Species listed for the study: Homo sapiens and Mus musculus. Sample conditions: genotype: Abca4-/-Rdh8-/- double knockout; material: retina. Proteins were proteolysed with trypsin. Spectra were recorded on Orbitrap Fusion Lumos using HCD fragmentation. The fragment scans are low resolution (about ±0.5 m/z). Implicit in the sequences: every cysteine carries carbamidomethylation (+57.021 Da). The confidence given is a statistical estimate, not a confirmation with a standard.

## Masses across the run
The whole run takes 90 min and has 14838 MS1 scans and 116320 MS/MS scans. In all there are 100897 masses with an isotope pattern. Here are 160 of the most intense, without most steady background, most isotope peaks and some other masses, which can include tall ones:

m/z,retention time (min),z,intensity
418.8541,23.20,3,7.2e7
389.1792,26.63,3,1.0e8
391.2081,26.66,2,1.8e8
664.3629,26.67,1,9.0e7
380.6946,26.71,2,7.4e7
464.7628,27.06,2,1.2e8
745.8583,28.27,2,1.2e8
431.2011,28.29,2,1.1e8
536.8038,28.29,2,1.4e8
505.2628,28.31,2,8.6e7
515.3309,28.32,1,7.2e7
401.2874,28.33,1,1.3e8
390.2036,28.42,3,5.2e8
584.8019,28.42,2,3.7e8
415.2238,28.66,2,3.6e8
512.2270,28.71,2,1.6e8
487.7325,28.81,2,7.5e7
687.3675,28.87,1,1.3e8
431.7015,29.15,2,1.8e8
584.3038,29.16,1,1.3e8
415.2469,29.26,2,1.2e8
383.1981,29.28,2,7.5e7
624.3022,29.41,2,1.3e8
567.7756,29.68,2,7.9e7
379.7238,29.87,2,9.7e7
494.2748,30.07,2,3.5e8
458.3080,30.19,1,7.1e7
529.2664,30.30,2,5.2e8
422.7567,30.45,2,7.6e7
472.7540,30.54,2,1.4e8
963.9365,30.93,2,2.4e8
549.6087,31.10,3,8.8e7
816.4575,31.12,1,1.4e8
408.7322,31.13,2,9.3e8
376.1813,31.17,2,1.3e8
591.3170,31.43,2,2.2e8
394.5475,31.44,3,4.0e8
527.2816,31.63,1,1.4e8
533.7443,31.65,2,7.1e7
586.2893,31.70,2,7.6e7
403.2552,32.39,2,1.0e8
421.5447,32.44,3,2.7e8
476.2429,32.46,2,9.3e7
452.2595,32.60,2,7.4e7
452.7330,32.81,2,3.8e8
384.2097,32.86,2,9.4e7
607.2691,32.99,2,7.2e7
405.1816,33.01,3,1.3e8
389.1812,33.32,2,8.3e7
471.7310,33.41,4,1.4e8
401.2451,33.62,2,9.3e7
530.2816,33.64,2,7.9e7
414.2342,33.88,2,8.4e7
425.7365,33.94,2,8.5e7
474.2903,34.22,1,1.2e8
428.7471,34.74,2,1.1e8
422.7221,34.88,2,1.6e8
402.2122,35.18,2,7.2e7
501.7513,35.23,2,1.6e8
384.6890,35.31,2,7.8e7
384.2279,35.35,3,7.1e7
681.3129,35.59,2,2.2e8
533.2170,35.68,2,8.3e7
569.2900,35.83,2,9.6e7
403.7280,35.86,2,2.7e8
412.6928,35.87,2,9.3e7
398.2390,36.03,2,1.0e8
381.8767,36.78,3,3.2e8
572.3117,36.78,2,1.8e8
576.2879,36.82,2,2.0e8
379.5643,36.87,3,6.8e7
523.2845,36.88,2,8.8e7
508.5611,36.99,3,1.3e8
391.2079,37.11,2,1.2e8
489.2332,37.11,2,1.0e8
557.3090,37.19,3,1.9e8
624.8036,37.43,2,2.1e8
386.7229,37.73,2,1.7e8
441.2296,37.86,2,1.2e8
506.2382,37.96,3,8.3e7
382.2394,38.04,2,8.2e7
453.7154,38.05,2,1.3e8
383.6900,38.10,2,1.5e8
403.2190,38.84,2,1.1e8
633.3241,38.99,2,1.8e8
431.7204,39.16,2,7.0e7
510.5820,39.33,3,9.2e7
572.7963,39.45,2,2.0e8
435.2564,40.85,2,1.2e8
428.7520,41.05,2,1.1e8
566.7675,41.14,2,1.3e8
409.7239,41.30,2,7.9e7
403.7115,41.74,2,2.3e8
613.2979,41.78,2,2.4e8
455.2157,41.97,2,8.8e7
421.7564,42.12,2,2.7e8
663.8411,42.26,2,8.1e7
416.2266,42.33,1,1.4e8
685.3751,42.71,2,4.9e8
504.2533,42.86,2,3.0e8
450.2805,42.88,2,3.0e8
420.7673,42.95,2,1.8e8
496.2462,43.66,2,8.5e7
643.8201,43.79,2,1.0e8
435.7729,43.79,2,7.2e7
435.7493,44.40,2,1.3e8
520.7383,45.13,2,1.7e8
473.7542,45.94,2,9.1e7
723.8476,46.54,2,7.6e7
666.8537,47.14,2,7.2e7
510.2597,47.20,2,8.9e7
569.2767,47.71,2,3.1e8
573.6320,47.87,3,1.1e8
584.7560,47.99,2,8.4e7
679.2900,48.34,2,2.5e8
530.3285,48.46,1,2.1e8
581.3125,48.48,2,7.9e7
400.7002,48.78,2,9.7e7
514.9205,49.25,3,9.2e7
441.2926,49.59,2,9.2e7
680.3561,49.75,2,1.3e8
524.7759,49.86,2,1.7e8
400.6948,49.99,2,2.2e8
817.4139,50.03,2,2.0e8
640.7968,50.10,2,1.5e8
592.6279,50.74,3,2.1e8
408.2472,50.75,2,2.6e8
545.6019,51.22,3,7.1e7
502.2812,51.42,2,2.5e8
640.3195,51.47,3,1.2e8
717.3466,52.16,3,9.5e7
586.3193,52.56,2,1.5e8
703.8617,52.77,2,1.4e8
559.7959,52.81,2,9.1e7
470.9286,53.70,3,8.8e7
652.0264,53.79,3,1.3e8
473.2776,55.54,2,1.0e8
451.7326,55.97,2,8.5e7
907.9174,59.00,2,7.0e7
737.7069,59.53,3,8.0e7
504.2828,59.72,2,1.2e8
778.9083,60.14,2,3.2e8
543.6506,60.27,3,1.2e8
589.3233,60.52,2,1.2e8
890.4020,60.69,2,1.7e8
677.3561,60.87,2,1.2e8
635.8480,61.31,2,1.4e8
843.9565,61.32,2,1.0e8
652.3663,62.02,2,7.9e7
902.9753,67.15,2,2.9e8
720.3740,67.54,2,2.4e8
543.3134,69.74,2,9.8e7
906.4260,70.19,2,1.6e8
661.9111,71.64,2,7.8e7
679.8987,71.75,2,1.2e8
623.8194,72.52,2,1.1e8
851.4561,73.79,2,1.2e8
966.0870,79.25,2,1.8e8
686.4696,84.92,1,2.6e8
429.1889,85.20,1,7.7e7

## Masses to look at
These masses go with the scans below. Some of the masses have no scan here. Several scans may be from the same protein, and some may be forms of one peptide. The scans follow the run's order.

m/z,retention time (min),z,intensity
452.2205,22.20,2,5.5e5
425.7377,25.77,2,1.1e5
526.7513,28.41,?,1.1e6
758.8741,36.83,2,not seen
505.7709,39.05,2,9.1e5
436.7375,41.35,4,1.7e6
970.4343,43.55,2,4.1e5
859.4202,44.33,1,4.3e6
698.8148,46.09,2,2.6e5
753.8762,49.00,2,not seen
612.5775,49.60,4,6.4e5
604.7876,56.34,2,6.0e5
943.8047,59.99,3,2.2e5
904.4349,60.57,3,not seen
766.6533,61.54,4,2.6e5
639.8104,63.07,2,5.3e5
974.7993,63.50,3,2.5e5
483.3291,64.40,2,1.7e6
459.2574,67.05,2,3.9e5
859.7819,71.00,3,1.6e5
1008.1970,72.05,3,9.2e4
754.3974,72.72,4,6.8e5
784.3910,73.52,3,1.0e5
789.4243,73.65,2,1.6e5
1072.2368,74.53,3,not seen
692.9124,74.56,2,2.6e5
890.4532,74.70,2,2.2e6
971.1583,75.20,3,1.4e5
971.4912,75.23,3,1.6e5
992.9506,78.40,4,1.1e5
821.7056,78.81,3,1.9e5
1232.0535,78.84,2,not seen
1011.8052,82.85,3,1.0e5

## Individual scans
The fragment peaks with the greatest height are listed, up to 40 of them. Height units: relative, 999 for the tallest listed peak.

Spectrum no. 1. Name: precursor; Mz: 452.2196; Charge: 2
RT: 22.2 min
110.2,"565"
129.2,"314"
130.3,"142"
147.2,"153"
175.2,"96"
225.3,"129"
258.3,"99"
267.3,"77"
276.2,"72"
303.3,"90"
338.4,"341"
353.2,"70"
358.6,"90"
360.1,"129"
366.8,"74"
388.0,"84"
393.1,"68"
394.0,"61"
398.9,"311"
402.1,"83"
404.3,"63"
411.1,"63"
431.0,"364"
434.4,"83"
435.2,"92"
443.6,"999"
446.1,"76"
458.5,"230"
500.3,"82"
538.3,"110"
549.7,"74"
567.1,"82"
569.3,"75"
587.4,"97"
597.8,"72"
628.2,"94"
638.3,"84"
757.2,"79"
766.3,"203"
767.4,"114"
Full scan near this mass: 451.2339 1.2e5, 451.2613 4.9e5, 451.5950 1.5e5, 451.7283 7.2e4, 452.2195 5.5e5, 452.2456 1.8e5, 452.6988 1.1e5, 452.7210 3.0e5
Call: HSQFQEK [0.99]
From: SEC23-interacting protein (Sec23ip, Q6NZC7)
Fragment ions: 147.2 y1, 276.2 y2, 404.3 y3, 766.3 y6, 225.3 b2, 353.2 b3, 500.3 b4, 628.2 b5, 757.2 b6, 129.2 y1-H2O, 267.3 y4-H2O++, 443.6 precursor-H2O++, 767.4 y6 isotope

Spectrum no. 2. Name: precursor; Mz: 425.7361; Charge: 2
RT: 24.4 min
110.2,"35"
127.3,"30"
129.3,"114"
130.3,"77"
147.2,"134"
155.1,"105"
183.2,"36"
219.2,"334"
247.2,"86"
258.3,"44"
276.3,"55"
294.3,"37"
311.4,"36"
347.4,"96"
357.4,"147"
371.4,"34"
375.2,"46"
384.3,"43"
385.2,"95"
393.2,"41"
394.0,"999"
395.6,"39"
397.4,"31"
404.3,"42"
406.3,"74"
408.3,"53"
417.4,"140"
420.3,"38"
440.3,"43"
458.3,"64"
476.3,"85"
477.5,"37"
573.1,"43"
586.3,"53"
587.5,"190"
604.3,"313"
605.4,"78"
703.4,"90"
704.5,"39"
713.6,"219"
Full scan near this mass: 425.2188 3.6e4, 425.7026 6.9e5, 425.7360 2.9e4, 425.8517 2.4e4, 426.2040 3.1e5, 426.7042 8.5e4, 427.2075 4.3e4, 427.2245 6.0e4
Call: FVQDTLK [0.60]; alternatively FVKEAEK [0.20]
Another sequence also explains some of the peaks.
Fragment ions, taking the likeliest candidate: 147.2 y1, 476.3 y4, 604.3 y5, 703.4 y6, 247.2 b2, 375.2 b3, 458.3 y4-H2O, 586.3 y5-H2O, 219.2 a2, 347.4 a3, 477.5 y4 isotope, 605.4 y5 isotope

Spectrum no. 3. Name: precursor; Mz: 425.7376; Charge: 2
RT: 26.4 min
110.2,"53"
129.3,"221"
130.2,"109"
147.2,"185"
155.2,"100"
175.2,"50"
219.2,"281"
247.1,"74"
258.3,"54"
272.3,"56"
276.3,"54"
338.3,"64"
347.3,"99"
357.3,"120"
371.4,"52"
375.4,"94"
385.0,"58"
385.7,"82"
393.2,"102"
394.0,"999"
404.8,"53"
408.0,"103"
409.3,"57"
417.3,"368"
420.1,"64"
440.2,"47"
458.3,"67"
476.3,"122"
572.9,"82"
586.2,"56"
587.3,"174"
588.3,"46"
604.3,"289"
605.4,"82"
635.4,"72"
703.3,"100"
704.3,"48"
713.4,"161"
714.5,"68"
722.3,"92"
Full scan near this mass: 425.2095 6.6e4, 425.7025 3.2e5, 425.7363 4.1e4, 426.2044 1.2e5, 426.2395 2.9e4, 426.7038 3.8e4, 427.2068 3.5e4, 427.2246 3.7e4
Call: FVQDTLK [0.35]; alternatively FVKEAEK [0.35]
Another sequence also explains some of the peaks.
Fragment ions, taking the likeliest candidate: 147.2 y1, 476.3 y4, 604.3 y5, 703.3 y6, 247.1 b2, 375.4 b3, 129.3 y1-H2O, 458.3 y4-H2O, 587.3 y5-NH3, 357.3 b3-H2O, 219.2 a2, 347.3 a3, 588.3 y5-NH3 isotope, 605.4 y5 isotope

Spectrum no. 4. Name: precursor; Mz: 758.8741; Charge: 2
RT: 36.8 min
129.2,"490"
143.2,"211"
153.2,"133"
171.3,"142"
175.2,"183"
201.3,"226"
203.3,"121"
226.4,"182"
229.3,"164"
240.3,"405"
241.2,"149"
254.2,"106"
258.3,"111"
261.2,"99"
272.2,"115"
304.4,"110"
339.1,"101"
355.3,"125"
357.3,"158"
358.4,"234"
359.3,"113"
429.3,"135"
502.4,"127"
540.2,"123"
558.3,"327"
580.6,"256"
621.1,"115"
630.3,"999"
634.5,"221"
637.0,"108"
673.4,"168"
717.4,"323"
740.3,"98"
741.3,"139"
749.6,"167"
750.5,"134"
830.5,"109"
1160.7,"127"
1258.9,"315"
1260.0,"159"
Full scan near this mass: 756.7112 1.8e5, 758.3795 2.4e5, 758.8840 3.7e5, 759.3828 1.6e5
Call: no reliable match

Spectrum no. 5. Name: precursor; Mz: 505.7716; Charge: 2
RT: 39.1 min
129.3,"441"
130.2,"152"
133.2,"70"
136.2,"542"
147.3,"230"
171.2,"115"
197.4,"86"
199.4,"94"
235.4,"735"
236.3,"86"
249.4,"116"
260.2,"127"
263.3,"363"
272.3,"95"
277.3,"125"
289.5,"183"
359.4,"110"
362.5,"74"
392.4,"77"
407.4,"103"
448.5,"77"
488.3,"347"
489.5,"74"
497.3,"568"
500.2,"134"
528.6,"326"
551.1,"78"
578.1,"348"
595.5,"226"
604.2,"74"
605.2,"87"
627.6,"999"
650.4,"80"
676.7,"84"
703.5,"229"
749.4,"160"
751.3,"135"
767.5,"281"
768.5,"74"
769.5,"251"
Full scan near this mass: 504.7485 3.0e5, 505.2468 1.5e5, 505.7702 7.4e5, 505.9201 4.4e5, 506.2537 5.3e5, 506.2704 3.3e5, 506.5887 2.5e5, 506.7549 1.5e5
Call: KLCSDFLK [0.98]
From: Uncharacterized protein KIAA0513 (Kiaa0513, Q8R0A7)
Fragment ions: 147.3 y1, 260.2 y2, 407.4 y3, 769.5 y6, 604.2 b5, 129.3 y1-H2O

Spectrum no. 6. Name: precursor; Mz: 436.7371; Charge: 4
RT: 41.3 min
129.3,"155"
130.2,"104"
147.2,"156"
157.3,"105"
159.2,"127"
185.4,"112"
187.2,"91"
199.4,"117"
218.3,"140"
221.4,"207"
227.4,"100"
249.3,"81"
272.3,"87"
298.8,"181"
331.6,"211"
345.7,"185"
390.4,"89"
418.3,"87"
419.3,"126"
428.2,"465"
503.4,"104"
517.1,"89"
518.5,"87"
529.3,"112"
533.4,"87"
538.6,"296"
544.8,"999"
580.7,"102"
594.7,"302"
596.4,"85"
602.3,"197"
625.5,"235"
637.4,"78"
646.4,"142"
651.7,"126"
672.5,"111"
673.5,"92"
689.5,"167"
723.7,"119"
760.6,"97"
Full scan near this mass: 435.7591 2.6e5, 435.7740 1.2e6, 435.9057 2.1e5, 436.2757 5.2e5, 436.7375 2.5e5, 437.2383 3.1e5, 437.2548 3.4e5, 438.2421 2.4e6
Call: AQPGSPQALGGPHGPATAK isolated at M+2 [0.60]
From: Caskin-1 (Caskin1, Q6P9K8), if the peptide is right
Fragment ions: 147.2 y1, 218.3 y2, 390.4 y4, 544.8 y6, 418.3 y9++, 503.4 y11++, 651.7 y14++, 723.7 y16++, 538.6 b6, 129.3 y1-H2O, 760.6 y8-H2O

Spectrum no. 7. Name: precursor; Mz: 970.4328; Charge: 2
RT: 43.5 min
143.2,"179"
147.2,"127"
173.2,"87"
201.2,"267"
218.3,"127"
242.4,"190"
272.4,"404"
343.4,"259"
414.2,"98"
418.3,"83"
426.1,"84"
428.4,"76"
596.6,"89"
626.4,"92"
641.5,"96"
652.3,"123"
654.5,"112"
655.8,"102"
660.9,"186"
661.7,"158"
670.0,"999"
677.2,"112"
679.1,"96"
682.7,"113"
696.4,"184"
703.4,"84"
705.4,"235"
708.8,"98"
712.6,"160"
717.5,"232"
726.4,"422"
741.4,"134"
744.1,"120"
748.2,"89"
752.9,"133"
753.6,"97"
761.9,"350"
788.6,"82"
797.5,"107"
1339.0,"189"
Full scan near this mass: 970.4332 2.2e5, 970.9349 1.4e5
Call: LQNGEHEEAGTGDLAAEAAG [0.90]
From: Guanylyl cyclase-activating protein 1 (Guca1a, P43081)
Fragment ions: 147.2 y2, 218.3 y3, 418.3 y5, 717.5 y8, 242.4 b2, 670.0 b13++, 726.4 b14++, 761.9 b15++, 797.5 b16++, 201.2 y3-NH3

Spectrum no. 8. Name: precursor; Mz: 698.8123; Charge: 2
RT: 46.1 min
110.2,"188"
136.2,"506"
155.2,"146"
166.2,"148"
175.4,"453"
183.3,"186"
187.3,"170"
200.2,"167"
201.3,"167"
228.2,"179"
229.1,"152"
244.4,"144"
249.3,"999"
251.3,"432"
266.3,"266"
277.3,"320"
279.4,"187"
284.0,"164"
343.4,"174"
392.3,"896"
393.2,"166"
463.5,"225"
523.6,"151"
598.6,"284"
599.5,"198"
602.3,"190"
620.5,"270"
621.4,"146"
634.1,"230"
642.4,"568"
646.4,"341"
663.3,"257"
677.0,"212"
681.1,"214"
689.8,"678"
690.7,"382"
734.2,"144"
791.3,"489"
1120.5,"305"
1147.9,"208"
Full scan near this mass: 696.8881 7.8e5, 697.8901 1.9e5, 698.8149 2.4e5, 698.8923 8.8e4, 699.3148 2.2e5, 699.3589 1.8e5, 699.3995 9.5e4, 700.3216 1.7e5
Call: LYDVDGNGCIDR [0.99]
From: Guanylyl cyclase-activating protein 1 (Guca1a, P43081)
Fragment ions: 175.4 y1, 620.5 y5, 734.2 y6, 791.3 y7, 1120.5 y10, 642.4 y11++, 277.3 b2, 392.3 b3, 663.3 b6, 602.3 y5-H2O, 249.3 a2, 463.5 a4, 689.8 precursor-H2O++, 136.2 imm. Y, 393.2 b3 isotope, 621.4 y5 isotope

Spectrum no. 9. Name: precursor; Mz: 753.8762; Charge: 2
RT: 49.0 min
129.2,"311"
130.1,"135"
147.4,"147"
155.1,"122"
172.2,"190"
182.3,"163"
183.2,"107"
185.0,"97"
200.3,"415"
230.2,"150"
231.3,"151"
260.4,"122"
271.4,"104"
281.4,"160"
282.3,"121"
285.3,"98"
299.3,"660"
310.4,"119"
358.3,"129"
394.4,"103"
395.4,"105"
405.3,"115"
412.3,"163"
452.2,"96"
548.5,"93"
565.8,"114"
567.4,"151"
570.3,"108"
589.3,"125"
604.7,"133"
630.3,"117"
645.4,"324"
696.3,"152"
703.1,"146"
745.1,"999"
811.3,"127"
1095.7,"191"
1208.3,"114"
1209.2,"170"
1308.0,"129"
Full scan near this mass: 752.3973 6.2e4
Call: QAVIGNLDEEQYK [0.99]
From: Uncharacterized protein KIAA0513 (Kiaa0513, Q8R0A7)
Fragment ions: 147.4 y1, 310.4 y2, 567.4 y4, 811.3 y6, 1095.7 y9, 548.5 y9++, 200.3 b2, 299.3 b3, 412.3 b4, 129.2 y1-H2O, 645.4 y11-H2O++, 182.3 b2-H2O, 281.4 b3-H2O, 394.4 b4-H2O, 395.4 b4-NH3, 452.2 b5-NH3, 172.2 a2, 271.4 a3, 696.3 y5 or b7, 745.1 precursor-H2O++

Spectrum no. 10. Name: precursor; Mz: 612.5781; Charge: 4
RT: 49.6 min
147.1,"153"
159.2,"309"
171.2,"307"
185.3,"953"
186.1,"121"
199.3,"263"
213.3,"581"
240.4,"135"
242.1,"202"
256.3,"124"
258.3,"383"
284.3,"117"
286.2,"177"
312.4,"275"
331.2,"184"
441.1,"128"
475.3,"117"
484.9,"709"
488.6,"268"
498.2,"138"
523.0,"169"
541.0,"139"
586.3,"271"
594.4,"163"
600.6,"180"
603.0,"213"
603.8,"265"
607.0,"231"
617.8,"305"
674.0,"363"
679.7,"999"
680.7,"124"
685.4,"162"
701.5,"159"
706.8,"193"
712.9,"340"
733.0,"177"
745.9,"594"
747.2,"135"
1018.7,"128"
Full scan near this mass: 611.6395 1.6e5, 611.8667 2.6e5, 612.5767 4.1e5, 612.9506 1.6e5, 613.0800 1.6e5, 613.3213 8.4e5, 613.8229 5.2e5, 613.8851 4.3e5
Call: IVVVWVGTNNHSHTAEQVTGGIK isolated at M+1 [0.55]
From: Platelet-activating factor acetylhydrolase IB subunit alpha1 (Pafah1b3, Q61205), if the peptide is right
Fragment ions: 147.1 y1, 475.3 y5, 617.8 y18+++, 1018.7 y19++, 679.7 y19+++, 712.9 y20+++, 213.3 b2, 312.4 b3, 484.9 b9++, 242.1 y2-H2O, 685.4 y7-NH3, 185.3 a2, 284.3 a3, 159.2 imm. W

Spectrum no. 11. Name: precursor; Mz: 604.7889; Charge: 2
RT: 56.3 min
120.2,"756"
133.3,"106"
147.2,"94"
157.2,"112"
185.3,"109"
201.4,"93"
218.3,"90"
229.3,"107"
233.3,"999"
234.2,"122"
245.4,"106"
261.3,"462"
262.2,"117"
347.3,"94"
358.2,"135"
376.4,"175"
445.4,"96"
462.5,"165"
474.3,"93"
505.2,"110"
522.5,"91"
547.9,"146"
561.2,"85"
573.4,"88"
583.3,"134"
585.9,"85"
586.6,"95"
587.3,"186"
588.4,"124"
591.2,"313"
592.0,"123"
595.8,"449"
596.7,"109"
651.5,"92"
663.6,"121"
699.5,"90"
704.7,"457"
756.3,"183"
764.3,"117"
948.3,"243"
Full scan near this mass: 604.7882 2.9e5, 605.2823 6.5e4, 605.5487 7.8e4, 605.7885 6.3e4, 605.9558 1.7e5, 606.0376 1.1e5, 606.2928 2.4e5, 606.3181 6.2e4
Call: FLDELEDEAK [0.99]
From: Cytochrome c oxidase assembly factor 3 homolog, mitochondrial (Coa3, Q9D2R6)
Fragment ions: 147.2 y1, 218.3 y2, 347.3 y3, 462.5 y4, 591.2 y5, 704.7 y6, 948.3 y8, 261.3 b2, 376.4 b3, 505.2 b4, 445.4 y4-NH3, 573.4 y5-H2O, 358.2 b3-H2O, 233.3 a2, 595.8 precursor-H2O++, 592.0 y5 isotope

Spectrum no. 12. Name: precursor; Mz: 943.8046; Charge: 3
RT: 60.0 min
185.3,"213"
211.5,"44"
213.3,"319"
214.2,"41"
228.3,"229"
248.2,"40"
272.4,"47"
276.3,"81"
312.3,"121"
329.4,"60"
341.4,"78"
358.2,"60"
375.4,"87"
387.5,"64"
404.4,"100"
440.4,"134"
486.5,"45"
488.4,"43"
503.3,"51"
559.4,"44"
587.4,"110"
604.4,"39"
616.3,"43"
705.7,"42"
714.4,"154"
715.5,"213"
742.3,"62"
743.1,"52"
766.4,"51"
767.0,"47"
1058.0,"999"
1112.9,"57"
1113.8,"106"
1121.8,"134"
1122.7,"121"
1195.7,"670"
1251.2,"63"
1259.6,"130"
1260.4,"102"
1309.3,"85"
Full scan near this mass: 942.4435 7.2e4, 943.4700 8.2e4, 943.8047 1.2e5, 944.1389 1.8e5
Call: VIVQFQPSSVPDEWGTTQ[Deamidated]DGQTRPR [0.60]; alternatively VIVQFQPSSVPDEWGTTQDGQ[Deamidated]TRPR [0.25]
The site of the modification is ambiguous.
From: SEC23-interacting protein (Sec23ip, Q6NZC7)
Fragment ions, taking the likeliest candidate: 272.4 y2, 329.4 y5++, 714.4 y6, 767.0 y13++, 1058.0 y19++, 1195.7 y21++, 1259.6 y22++, 1309.3 y23++, 213.3 b2, 312.3 b3, 440.4 b4, 587.4 b5, 715.5 b6, 185.3 a2, 559.4 a5

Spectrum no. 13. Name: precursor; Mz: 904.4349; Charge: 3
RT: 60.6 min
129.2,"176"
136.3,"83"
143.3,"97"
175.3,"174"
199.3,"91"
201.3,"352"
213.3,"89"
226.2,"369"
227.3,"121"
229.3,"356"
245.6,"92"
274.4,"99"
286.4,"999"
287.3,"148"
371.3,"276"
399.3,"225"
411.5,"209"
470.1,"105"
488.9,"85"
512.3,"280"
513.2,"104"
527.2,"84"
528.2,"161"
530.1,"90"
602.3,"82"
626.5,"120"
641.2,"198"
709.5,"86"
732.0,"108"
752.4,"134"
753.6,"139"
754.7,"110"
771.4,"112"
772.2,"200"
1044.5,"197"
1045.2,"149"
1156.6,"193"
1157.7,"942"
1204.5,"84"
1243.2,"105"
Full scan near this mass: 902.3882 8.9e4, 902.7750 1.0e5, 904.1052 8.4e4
Call: DLGIPKPFGPQVEEECCLETHVR isolated at M+1 [0.45]; alternatively DLGIPKPFGPQ[Deamidated]VEEECCLETHVR [0.35]
The 1 Da shift has two readings: isotope or deamidation.
From: Protein-arginine deiminase type-2 (Padi2, Q08642), if the peptide is right
Fragment ions, taking the likeliest candidate: 175.3 y1, 274.4 y2, 411.5 y3, 512.3 y4, 602.3 y9++, 1156.6 y19++, 229.3 b2, 286.4 b3, 399.3 b4, 201.3 a2, 371.3 a4, 513.2 y4 isotope

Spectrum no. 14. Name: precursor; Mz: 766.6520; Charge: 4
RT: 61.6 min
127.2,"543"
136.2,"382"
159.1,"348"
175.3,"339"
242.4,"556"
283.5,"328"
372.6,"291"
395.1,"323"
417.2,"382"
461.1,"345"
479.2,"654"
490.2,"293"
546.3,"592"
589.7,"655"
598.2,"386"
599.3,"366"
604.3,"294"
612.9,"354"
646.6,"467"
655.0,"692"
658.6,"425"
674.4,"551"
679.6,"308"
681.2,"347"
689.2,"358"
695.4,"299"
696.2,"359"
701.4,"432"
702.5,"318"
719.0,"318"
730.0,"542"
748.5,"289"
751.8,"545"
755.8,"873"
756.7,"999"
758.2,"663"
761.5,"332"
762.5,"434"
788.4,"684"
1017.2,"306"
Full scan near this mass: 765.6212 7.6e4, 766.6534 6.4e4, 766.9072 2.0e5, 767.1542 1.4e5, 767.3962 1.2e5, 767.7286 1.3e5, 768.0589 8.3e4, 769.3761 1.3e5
Call: LNRPLTLSEK[Carbamyl]IVYGHLDDPANQEIER [0.35]
From: Aconitate hydratase, mitochondrial (Aco2, Q99KI0), if the peptide is right
Fragment ions: 175.3 y1, 417.2 y3, 546.3 y4, 674.4 y5, 788.4 y6, 719.0 y12++, 695.4 b6, 655.0 b11++, 762.5 precursor-H2O++++, 136.2 imm. Y

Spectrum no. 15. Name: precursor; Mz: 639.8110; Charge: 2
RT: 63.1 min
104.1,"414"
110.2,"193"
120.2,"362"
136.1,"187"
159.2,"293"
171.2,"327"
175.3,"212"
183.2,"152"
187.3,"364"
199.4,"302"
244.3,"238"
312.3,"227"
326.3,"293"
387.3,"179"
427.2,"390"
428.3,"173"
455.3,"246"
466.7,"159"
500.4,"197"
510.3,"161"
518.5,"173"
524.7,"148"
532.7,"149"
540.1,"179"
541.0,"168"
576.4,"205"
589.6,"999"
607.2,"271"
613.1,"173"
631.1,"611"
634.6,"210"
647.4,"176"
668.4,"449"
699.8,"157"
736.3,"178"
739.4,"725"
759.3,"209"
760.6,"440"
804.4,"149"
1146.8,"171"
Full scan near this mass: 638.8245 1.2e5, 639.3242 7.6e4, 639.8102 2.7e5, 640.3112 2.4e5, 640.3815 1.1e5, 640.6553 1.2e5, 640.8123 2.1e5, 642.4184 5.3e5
Call: TPLDLACEFGR [0.99]
From: Caskin-1 (Caskin1, Q6P9K8) (or a close relative)
Fragment ions: 175.3 y1, 668.4 y5, 739.4 y6, 589.6 y10++, 199.4 b2, 312.3 b3, 427.2 b4, 171.2 a2, 631.1 precursor-H2O++, 120.2 imm. F

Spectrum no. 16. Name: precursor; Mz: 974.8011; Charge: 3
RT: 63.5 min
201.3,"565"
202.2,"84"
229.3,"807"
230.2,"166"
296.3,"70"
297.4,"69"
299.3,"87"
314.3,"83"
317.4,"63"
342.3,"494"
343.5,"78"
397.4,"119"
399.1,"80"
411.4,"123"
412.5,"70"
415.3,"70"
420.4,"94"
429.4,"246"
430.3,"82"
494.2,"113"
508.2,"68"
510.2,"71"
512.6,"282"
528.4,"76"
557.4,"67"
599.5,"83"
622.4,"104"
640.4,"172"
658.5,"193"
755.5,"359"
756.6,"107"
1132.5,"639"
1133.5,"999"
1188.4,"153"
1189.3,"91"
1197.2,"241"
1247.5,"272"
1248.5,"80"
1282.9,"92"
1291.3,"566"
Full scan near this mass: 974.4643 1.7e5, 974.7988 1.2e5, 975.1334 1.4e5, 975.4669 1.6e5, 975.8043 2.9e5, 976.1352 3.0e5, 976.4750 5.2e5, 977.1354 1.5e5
Call: DLLSTQPSETLASSDSFASTQPTHSWK isolated at M+1 [0.70]; alternatively DLLSTQ[Deamidated]PSETLASSDSFASTQPTHSWK [0.15]
The 1 Da shift has two readings: isotope or deamidation.
From: Survival of motor neuron-related-splicing factor 30 (Smndc1, Q8BGT7)
Fragment ions, taking the likeliest candidate: 420.4 y3, 557.4 y4, 1247.5 y23++, 229.3 b2, 342.3 b3, 429.4 b4, 411.4 b4-H2O, 201.3 a2, 314.3 a3, 640.4 b6-H2O or y5-H2O, 658.5 y5 or b6, 755.5 y6 or b7, 1132.5 y21++ or b22++, 430.3 b4 isotope

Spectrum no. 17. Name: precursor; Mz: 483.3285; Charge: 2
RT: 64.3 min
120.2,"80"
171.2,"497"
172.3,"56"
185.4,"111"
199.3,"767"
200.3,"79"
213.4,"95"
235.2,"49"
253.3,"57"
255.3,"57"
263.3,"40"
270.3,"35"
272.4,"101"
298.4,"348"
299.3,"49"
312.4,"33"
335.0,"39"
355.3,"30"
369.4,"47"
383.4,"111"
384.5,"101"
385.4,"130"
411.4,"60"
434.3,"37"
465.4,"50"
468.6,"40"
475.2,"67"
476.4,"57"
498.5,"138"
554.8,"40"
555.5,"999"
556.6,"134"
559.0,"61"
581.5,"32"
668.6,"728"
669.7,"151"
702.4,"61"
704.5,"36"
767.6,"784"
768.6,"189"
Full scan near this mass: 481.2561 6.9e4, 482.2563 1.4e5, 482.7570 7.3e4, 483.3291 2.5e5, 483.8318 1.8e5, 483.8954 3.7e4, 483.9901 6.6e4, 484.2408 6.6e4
Call: VVVLGLLPR [0.99]
From: Platelet-activating factor acetylhydrolase IB subunit alpha1 (Pafah1b3, Q61205)
Fragment ions: 272.4 y2, 385.4 y3, 498.5 y4, 555.5 y5, 668.6 y6, 335.0 y6++, 767.6 y7, 199.3 b2, 298.4 b3, 411.4 b4, 468.6 b5, 581.5 b6, 255.3 y2-NH3, 171.2 a2, 270.3 a3, 383.4 a4, 556.6 y5 isotope, 669.7 y6 isotope, 768.6 y7 isotope

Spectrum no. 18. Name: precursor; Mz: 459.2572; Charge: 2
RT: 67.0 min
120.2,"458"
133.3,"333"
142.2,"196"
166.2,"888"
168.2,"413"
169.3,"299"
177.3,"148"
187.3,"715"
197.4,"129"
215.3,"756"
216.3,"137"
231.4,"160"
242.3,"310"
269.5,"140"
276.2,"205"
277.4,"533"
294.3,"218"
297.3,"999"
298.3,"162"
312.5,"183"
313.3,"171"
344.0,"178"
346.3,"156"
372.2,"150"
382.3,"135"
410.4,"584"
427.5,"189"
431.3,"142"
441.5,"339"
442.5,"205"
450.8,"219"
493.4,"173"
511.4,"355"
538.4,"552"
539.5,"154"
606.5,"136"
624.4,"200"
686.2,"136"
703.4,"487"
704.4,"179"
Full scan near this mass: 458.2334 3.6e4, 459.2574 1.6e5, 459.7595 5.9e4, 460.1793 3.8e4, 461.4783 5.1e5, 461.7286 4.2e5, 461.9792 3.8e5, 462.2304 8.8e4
Call: LTPAQLQF [0.98]
From: Cytochrome c oxidase assembly factor 3 homolog, mitochondrial (Coa3, Q9D2R6)
Fragment ions: 166.2 y1, 703.4 y6, 215.3 b2, 511.4 b5, 624.4 b6, 276.2 y2-H2O, 493.4 b5-H2O, 187.3 a2, 294.3 y2 or b3-H2O, 606.5 y5 or b6-H2O, 120.2 imm. F, 704.4 y6 isotope

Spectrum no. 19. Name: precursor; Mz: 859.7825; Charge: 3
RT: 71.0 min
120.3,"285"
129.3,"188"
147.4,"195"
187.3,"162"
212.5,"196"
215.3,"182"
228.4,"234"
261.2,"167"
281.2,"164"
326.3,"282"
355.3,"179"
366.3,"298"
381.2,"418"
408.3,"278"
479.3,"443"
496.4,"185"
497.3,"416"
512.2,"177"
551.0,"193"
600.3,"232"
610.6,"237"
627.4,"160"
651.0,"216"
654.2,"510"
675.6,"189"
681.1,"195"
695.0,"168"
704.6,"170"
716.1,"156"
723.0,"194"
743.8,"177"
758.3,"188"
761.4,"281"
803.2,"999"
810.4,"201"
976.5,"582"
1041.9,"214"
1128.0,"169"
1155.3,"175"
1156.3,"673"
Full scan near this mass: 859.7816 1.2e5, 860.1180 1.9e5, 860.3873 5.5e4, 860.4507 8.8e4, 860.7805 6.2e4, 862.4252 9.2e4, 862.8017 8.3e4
Call: IGPGGNMPGYLRPETAQGIFLNFK [0.75]
From: Glycine--tRNA ligase (Gars1, Q9CZD3), if the peptide is right
Fragment ions: 408.3 y3, 261.2 y4++, 761.4 y13++, 976.5 y17++, 1041.9 y18++, 695.0 y18+++, 803.2 y22+++, 496.4 b6, 627.4 b7, 479.3 b6-NH3, 120.3 imm. F

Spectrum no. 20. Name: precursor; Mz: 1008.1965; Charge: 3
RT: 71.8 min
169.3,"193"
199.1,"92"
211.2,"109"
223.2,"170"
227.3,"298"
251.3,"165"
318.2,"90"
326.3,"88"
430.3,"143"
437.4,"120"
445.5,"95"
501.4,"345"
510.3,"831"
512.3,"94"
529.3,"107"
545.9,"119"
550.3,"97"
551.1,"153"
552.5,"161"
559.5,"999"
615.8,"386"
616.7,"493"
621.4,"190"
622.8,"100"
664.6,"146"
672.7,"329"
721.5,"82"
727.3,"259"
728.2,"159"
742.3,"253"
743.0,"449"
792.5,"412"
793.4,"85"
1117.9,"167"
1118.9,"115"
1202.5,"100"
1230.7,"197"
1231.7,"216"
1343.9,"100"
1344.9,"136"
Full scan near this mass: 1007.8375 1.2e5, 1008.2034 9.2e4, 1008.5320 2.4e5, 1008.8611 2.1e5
Call: QQEEAEWESINVLLMMHGLKPLSLVK [0.50]; alternatively HIADLAGNPEVILPVPAFNVINGGSHAGNK isolated at M+1 [0.15]; alternatively HIADLAGNPDLILPVPAFNVINGGSHAGNK isolated at M+1 [0.05]
Another sequence also explains some of the peaks.
From: Centrosomal protein of 70 kDa (CEP70, Q8NHQ1, Homo sapiens), if the peptide is right
Fragment ions, taking the likeliest candidate: 559.5 y5, 1117.9 b9, 1230.7 b10, 1344.9 b11, 1118.9 b9 isotope

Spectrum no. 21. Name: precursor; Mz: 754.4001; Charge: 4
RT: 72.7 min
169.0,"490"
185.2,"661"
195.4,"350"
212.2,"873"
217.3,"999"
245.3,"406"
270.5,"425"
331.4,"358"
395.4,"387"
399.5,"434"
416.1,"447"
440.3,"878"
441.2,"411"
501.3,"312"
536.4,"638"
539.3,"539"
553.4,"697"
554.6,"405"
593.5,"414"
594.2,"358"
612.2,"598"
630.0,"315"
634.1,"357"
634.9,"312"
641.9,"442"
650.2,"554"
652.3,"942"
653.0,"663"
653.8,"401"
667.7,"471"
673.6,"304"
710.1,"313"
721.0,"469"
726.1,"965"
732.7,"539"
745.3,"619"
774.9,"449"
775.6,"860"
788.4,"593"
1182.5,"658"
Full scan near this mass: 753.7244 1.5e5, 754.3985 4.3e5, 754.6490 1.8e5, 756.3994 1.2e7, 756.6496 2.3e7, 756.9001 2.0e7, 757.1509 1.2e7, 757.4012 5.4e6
Call: NPDILVGENDLTALSYLHEPAVLHNLR isolated at M+1 [0.80]
From: Unconventional myosin-Va (Myo5a, Q99104) (or a close relative), if the peptide is right
Fragment ions: 539.3 y4, 593.5 y10++, 774.9 y13++, 612.2 y16+++, 788.4 y21+++, 212.2 b2, 440.3 b4, 553.4 b5, 650.2 y11++ or y17+++, 652.3 y5 or b6

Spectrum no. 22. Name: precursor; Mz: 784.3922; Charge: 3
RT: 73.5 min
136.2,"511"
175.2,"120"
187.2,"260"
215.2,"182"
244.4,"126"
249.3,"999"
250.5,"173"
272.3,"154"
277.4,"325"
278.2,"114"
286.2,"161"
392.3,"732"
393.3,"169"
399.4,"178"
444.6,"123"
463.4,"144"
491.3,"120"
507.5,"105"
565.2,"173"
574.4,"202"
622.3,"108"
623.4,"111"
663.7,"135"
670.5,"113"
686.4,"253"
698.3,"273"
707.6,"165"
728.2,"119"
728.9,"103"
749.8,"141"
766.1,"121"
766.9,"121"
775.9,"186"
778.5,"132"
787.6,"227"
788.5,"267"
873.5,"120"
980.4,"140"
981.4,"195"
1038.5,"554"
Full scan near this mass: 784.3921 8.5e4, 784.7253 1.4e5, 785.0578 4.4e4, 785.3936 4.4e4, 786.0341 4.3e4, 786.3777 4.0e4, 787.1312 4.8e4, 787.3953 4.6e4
Compared with scan 8, the neutral mass is about 954.54 Da heavier. Recurring here: scan 8's b2, b3 and y1.
Call: LYDVDGN[Deamidated]GCIDRDELLTIIR [0.95]
From: Guanylyl cyclase-activating protein 1 (Guca1a, P43081)
Fragment ions: 175.2 y1, 728.9 y6, 565.2 y9++, 622.3 y10++, 787.6 y13++, 873.5 y15++, 277.4 b2, 392.3 b3, 491.3 b4, 778.5 b7, 249.3 a2, 463.4 a4, 136.2 imm. Y, 393.3 b3 isotope

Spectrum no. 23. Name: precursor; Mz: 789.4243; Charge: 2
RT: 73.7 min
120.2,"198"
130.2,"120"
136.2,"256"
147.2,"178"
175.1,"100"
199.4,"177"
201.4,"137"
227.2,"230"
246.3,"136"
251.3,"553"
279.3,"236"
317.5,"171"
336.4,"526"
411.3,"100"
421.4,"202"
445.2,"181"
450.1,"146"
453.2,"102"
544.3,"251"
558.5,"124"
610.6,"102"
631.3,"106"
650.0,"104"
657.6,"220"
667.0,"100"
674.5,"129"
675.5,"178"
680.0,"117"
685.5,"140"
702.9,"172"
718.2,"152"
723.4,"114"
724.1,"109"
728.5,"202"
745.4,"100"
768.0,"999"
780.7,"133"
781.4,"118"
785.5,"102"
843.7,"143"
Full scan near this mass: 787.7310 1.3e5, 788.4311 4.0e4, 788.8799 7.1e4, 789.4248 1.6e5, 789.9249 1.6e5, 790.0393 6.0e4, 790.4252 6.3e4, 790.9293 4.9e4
Call: MFGIDK[Carbamyl]DAIVQAVK [0.85]
From: Transketolase (Tkt, P40142)
Fragment ions: 147.2 y1, 246.3 y2, 317.5 y3, 445.2 y4, 544.3 y5, 657.6 y6, 728.5 y7, 843.7 y8, 724.1 y13++, 279.3 b2, 336.4 b3, 130.2 y1-NH3, 251.3 a2, 421.4 a4, 780.7 precursor-H2O++, 120.2 imm. F

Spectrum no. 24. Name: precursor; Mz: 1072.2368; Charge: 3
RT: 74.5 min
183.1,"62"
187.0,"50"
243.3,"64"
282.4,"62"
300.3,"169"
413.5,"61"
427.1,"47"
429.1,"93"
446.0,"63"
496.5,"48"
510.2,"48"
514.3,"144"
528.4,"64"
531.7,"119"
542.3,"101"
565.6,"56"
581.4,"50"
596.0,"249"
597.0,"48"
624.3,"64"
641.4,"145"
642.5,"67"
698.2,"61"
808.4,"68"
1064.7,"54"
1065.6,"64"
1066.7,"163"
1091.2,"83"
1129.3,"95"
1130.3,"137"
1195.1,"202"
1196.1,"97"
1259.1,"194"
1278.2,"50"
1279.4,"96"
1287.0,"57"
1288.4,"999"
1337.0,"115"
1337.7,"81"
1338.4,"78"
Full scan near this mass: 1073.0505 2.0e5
Call: IGELEVGQMENISPGQIIDEPIRPVNIPR isolated at M+1 [0.75]
From: Unconventional myosin-Va (Myo5a, Q99104), if the peptide is right
Fragment ions: 531.7 y9++, 596.0 y10++, 1064.7 y19++, 1129.3 y20++, 1195.1 y21++, 1259.1 y22++, 1287.0 y23++, 1337.0 y24++, 300.3 b3, 542.3 b5, 641.4 b6, 581.4 y5-NH3, 1278.2 y23-H2O++, 808.4 b8-H2O, 514.3 a5, 642.5 b6 isotope

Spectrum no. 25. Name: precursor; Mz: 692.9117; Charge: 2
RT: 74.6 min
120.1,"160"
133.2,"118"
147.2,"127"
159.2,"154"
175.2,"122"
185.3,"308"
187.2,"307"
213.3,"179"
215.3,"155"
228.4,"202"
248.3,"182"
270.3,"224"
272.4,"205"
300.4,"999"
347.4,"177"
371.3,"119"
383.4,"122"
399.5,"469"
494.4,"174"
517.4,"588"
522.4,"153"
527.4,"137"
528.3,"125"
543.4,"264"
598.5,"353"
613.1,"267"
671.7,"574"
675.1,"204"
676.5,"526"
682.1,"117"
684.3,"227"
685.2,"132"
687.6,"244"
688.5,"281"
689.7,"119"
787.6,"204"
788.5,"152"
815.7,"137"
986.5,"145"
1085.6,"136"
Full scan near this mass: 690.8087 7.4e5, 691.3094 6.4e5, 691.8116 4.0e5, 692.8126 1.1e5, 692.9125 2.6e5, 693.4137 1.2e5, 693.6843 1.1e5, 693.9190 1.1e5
Call: DAIVQAVK[Carbamyl]GLVTK [0.90]
From: Transketolase (Tkt, P40142)
Fragment ions: 147.2 y1, 248.3 y2, 347.4 y3, 517.4 y5, 688.5 y6, 787.6 y7, 986.5 y9, 1085.6 y10, 543.4 y10++, 187.2 b2, 300.4 b3, 399.5 b4, 527.4 b5, 598.5 b6, 159.2 a2, 272.4 a3, 371.3 a4, 684.3 precursor-H2O++, 689.7 y6 isotope

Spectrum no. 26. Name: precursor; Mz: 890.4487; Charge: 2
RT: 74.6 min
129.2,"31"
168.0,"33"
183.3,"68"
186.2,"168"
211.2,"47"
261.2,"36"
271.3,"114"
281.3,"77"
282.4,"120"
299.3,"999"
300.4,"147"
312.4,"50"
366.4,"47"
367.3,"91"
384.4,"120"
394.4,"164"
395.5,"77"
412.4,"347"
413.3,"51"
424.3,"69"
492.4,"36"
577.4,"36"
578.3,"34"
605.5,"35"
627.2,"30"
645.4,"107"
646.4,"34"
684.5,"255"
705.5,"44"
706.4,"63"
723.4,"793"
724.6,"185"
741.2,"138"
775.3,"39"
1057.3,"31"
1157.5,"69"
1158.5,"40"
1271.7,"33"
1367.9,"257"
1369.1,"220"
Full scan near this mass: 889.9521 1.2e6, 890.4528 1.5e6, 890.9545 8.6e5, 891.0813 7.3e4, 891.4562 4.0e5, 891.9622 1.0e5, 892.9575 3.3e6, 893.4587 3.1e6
Call: QGLLPLTFADPSDYNK isolated at M+1 [0.65]
From: Aconitate hydratase, mitochondrial (Aco2, Q99KI0), if the peptide is right
Fragment ions: 261.2 y2, 424.3 y3, 723.4 y6, 1367.9 y12, 684.5 y12++, 741.2 y13++, 186.2 b2, 299.3 b3, 412.4 b4, 129.2 y1-H2O, 281.3 b3-H2O, 282.4 b3-NH3, 394.4 b4-H2O, 492.4 b5-NH3, 605.5 b6-NH3, 271.3 a3, 384.4 a4, 413.3 b4 isotope, 724.6 y6 isotope, 1369.1 y12 isotope

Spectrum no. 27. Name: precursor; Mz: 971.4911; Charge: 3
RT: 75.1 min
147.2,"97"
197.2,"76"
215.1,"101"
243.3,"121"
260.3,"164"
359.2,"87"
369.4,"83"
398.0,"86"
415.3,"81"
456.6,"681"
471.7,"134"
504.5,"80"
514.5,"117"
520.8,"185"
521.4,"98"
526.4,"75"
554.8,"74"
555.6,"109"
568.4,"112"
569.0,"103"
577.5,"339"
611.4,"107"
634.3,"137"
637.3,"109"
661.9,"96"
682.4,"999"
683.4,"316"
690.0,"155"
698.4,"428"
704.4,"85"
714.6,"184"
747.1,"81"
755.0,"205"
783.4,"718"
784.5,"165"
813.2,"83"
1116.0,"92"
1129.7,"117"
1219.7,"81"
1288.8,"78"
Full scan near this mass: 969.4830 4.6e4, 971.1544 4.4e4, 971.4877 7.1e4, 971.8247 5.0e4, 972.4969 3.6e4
Call: QHFIQEEQILEIDCTMLTPEPVLK isolated at M+1 [0.85]
From: Glycine--tRNA ligase (Gars1, Q9CZD3)
Fragment ions: 147.2 y1, 260.3 y2, 359.2 y3, 456.6 y4, 682.4 y6, 514.5 y9++, 1288.8 y11, 1129.7 y19++, 526.4 b4, 520.8 b8++, 577.5 b9++, 698.4 b11++, 755.0 b12++, 1116.0 b18++, 243.3 y2-NH3, 637.3 b5-NH3, 1219.7 b20-H2O++, 568.4 y5-NH3 or b9-H2O++, 783.4 y7 or b6, 683.4 y6 isotope

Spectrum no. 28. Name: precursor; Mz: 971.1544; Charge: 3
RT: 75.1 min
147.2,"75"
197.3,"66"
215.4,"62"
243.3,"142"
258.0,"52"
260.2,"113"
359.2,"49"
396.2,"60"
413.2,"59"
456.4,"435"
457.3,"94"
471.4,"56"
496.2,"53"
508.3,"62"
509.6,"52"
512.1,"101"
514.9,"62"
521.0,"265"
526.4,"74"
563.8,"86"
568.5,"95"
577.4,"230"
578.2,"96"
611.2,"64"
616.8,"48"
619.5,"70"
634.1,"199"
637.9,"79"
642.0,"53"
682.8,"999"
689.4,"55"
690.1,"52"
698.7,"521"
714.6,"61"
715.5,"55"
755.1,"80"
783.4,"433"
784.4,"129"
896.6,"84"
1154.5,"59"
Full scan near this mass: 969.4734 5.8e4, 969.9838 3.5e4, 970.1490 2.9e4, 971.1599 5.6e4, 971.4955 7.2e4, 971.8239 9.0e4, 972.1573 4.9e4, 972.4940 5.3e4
Call: QHFIQEEQILEIDCTMLTPEPVLK [0.99]
From: Glycine--tRNA ligase (Gars1, Q9CZD3)
Fragment ions: 147.2 y1, 260.2 y2, 359.2 y3, 456.4 y4, 896.6 y8, 413.2 b3, 526.4 b4, 521.0 b8++, 577.4 b9++, 634.1 b10++, 698.7 b11++, 755.1 b12++, 243.3 y2-NH3, 396.2 b3-NH3, 508.3 b4-H2O, 568.5 b9-H2O++ or y5-NH3, 783.4 b6 or y7, 457.3 y4 isotope

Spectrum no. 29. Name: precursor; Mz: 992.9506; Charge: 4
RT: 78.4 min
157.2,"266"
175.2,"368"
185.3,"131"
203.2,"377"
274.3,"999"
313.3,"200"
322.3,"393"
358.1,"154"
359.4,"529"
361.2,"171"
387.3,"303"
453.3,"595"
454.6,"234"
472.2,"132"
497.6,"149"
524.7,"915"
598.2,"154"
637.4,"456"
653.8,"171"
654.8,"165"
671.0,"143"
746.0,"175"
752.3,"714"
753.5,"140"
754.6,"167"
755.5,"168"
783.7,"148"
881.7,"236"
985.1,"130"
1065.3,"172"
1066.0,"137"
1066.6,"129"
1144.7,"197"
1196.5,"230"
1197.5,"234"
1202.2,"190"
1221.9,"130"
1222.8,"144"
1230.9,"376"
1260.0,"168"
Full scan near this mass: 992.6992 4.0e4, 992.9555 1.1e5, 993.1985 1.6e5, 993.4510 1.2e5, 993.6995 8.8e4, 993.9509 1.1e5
Call: MAAISESNINLCGSHCGVSIGEDGPSQMALEDLAMFR isolated at M+1 [0.75]; alternatively MAAISESNINLCGSHCGVSIGEDGPSQ[Deamidated]MALEDLAMFR [0.05]
From: Transketolase (Tkt, P40142), if the peptide is right
Fragment ions, taking the likeliest candidate: 175.2 y1, 322.3 y2, 453.3 y3, 637.4 y5, 752.3 y6, 881.7 y7, 1196.5 y10, 783.7 y14++, 203.2 b2, 274.3 b3, 387.3 b4, 1202.2 b23++, 1230.9 b24++, 157.2 y1-H2O, 1144.7 b11 or b22++, 753.5 y6 isotope

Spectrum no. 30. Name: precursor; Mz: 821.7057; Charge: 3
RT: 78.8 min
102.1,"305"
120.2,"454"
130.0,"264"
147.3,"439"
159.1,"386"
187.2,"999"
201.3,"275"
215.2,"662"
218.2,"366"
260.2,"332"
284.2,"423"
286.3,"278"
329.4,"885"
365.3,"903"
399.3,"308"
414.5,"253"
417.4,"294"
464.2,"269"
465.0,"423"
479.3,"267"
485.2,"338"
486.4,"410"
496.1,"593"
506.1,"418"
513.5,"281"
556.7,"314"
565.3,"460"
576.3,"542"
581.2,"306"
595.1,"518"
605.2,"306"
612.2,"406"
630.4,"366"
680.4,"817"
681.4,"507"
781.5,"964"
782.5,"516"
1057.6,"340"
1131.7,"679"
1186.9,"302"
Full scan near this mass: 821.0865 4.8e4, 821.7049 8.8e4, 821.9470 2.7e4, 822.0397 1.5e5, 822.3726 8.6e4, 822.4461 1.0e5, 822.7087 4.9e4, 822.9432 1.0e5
Call: TINPWSDSSMSAEEFTDTVFAK [0.99]
From: Guanylyl cyclase-activating protein 1 (Guca1a, P43081)
Fragment ions: 147.3 y1, 218.2 y2, 365.3 y3, 464.2 y4, 565.3 y5, 680.4 y6, 781.5 y7, 465.0 y8++, 1057.6 y9, 215.2 b2, 329.4 b3, 130.0 y1-NH3, 201.3 y2-NH3, 630.4 b12-H2O++, 187.2 a2, 120.2 imm. F, 159.1 imm. W, 782.5 y7 isotope

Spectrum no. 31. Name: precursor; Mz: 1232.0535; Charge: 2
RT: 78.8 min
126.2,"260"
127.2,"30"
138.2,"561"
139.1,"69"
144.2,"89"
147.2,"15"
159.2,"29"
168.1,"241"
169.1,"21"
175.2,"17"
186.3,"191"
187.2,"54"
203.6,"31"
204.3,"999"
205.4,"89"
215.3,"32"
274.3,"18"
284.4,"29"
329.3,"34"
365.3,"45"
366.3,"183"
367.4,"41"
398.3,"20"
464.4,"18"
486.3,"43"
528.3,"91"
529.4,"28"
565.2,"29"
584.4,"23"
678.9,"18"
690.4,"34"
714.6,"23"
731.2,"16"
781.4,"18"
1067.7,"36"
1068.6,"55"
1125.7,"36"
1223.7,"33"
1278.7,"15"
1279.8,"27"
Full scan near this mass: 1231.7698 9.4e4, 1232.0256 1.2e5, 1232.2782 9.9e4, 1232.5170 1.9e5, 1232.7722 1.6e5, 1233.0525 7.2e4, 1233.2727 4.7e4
The same neutral mass as scan 30, at another charge and at about the same time. The peaks in common include scan 30's b2, b3, y1, y3, y4, y5 and y7.
Call: TINPWSDSSMSAEEFTDTVFAK [0.90]
From: Guanylyl cyclase-activating protein 1 (Guca1a, P43081)
Fragment ions: 147.2 y1, 365.3 y3, 464.4 y4, 565.2 y5, 781.4 y7, 215.3 b2, 329.3 b3, 398.3 a4, 584.4 a5, 159.2 imm. W

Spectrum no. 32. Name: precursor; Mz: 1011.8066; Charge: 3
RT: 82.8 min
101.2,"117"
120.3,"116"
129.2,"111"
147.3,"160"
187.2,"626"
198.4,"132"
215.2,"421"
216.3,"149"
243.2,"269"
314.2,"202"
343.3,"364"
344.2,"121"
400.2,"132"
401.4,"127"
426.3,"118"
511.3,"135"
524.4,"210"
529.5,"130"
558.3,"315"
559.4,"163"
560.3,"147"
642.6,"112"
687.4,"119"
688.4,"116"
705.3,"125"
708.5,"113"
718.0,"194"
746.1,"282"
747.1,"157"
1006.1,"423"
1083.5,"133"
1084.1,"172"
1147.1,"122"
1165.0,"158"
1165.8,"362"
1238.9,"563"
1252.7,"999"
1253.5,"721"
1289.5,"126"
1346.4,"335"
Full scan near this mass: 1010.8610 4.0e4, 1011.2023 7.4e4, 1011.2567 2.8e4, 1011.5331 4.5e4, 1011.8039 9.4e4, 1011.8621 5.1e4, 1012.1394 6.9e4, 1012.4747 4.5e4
Call: DVQNTFYDIVAEFGPM[Oxidation]EHTQ[Deamidated]AVDYVK [0.70]; alternatively DVQNTFYDIVAEFGPM[Oxidation]EHTQAVDYVK isolated at M+1 [0.05]
The 1 Da shift has two readings: isotope or deamidation.
From: NADPH--cytochrome P450 reductase (Por, P37040), if the peptide is right
Fragment ions, taking the likeliest candidate: 147.3 y1, 524.4 y4, 718.0 y12++, 1083.5 y19++, 1165.0 y20++, 1238.9 y21++, 1289.5 y22++, 1346.4 y23++, 215.2 b2, 343.3 b3, 558.3 b5, 705.3 b6, 129.2 y1-H2O, 687.4 b6-H2O, 187.2 a2, 1006.1 precursor-H2O+++, 120.3 imm. F

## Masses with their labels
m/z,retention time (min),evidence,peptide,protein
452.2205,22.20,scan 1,HSQFQEK,Sec23ip
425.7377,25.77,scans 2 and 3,FVQDTLK (uncertain),-
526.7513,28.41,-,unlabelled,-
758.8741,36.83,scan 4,unlabelled,-
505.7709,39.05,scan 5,KLCSDFLK,Kiaa0513
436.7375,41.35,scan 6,AQPGSPQALGGPHGPATAK isolated at M+2 (uncertain),"Caskin1, if the peptide is right"
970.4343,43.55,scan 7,LQNGEHEEAGTGDLAAEAAG,Guca1a
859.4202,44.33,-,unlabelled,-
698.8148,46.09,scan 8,LYDVDGNGCIDR,Guca1a
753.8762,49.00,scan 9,QAVIGNLDEEQYK,Kiaa0513
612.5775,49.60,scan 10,IVVVWVGTNNHSHTAEQVTGGIK isolated at M+1 (uncertain),"Pafah1b3, if the peptide is right"
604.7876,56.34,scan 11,FLDELEDEAK,Coa3
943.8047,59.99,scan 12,VIVQFQPSSVPDEWGTTQ[Deamidated]DGQTRPR (site uncertain),Sec23ip
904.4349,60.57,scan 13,DLGIPKPFGPQVEEECCLETHVR isolated at M+1 (only a guess),"Padi2, if the peptide is right"
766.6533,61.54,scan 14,LNRPLTLSEK[Carbamyl]IVYGHLDDPANQEIER (only a guess),"Aco2, if the peptide is right"
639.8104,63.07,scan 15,TPLDLACEFGR,Caskin1 (or a close relative)
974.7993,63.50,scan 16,DLLSTQPSETLASSDSFASTQPTHSWK isolated at M+1 (uncertain),Smndc1
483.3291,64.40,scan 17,VVVLGLLPR,Pafah1b3
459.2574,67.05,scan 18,LTPAQLQF,Coa3
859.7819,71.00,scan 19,IGPGGNMPGYLRPETAQGIFLNFK (uncertain),"Gars1, if the peptide is right"
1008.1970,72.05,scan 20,QQEEAEWESINVLLMMHGLKPLSLVK (only a guess),"CEP70, if the peptide is right"
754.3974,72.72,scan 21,NPDILVGENDLTALSYLHEPAVLHNLR isolated at M+1 (uncertain),"Myo5a (or a close relative), if the peptide is right"
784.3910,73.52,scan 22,LYDVDGN[Deamidated]GCIDRDELLTIIR,Guca1a
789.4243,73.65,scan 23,MFGIDK[Carbamyl]DAIVQAVK,Tkt
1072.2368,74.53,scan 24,IGELEVGQMENISPGQIIDEPIRPVNIPR isolated at M+1 (uncertain),"Myo5a, if the peptide is right"
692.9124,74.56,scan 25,DAIVQAVK[Carbamyl]GLVTK,Tkt
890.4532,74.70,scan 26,QGLLPLTFADPSDYNK isolated at M+1 (uncertain),"Aco2, if the peptide is right"
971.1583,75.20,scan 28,QHFIQEEQILEIDCTMLTPEPVLK,Gars1
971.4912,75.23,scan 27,QHFIQEEQILEIDCTMLTPEPVLK isolated at M+1,Gars1
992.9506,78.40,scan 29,MAAISESNINLCGSHCGVSIGEDGPSQMALEDLAMFR isolated at M+1 (uncertain),"Tkt, if the peptide is right"
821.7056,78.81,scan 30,TINPWSDSSMSAEEFTDTVFAK,Guca1a
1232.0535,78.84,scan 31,TINPWSDSSMSAEEFTDTVFAK,Guca1a
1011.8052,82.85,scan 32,DVQNTFYDIVAEFGPM[Oxidation]EHTQ[Deamidated]AVDYVK (uncertain),"Por, if the peptide is right"

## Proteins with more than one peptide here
- Scans 1 and 12: 2 peptides of SEC23-interacting protein (Sec23ip, Q6NZC7). These scans cover residues 394-418 and 613-619 of its 998 residues.
- Scans 5 and 9: 2 peptides of Uncharacterized protein KIAA0513 (Kiaa0513, Q8R0A7). These scans cover residues 374-381 and 383-395 of its 407 residues.
- Scans 7, 8, 22, 30 and 31: 4 peptides of Guanylyl cyclase-activating protein 1 (Guca1a, P43081). These scans cover residues 98-117, 121-142 and 183-202 of its 202 residues.
- Scans 11 and 18: 2 peptides of Cytochrome c oxidase assembly factor 3 homolog, mitochondrial (Coa3, Q9D2R6). These scans cover residues 30-37 and 84-93 of its 108 residues.
- Scans 23 and 25: 2 peptides of Transketolase (Tkt, P40142). These scans cover residues 604-622 of its 623 residues. Scan 29 may belong here too.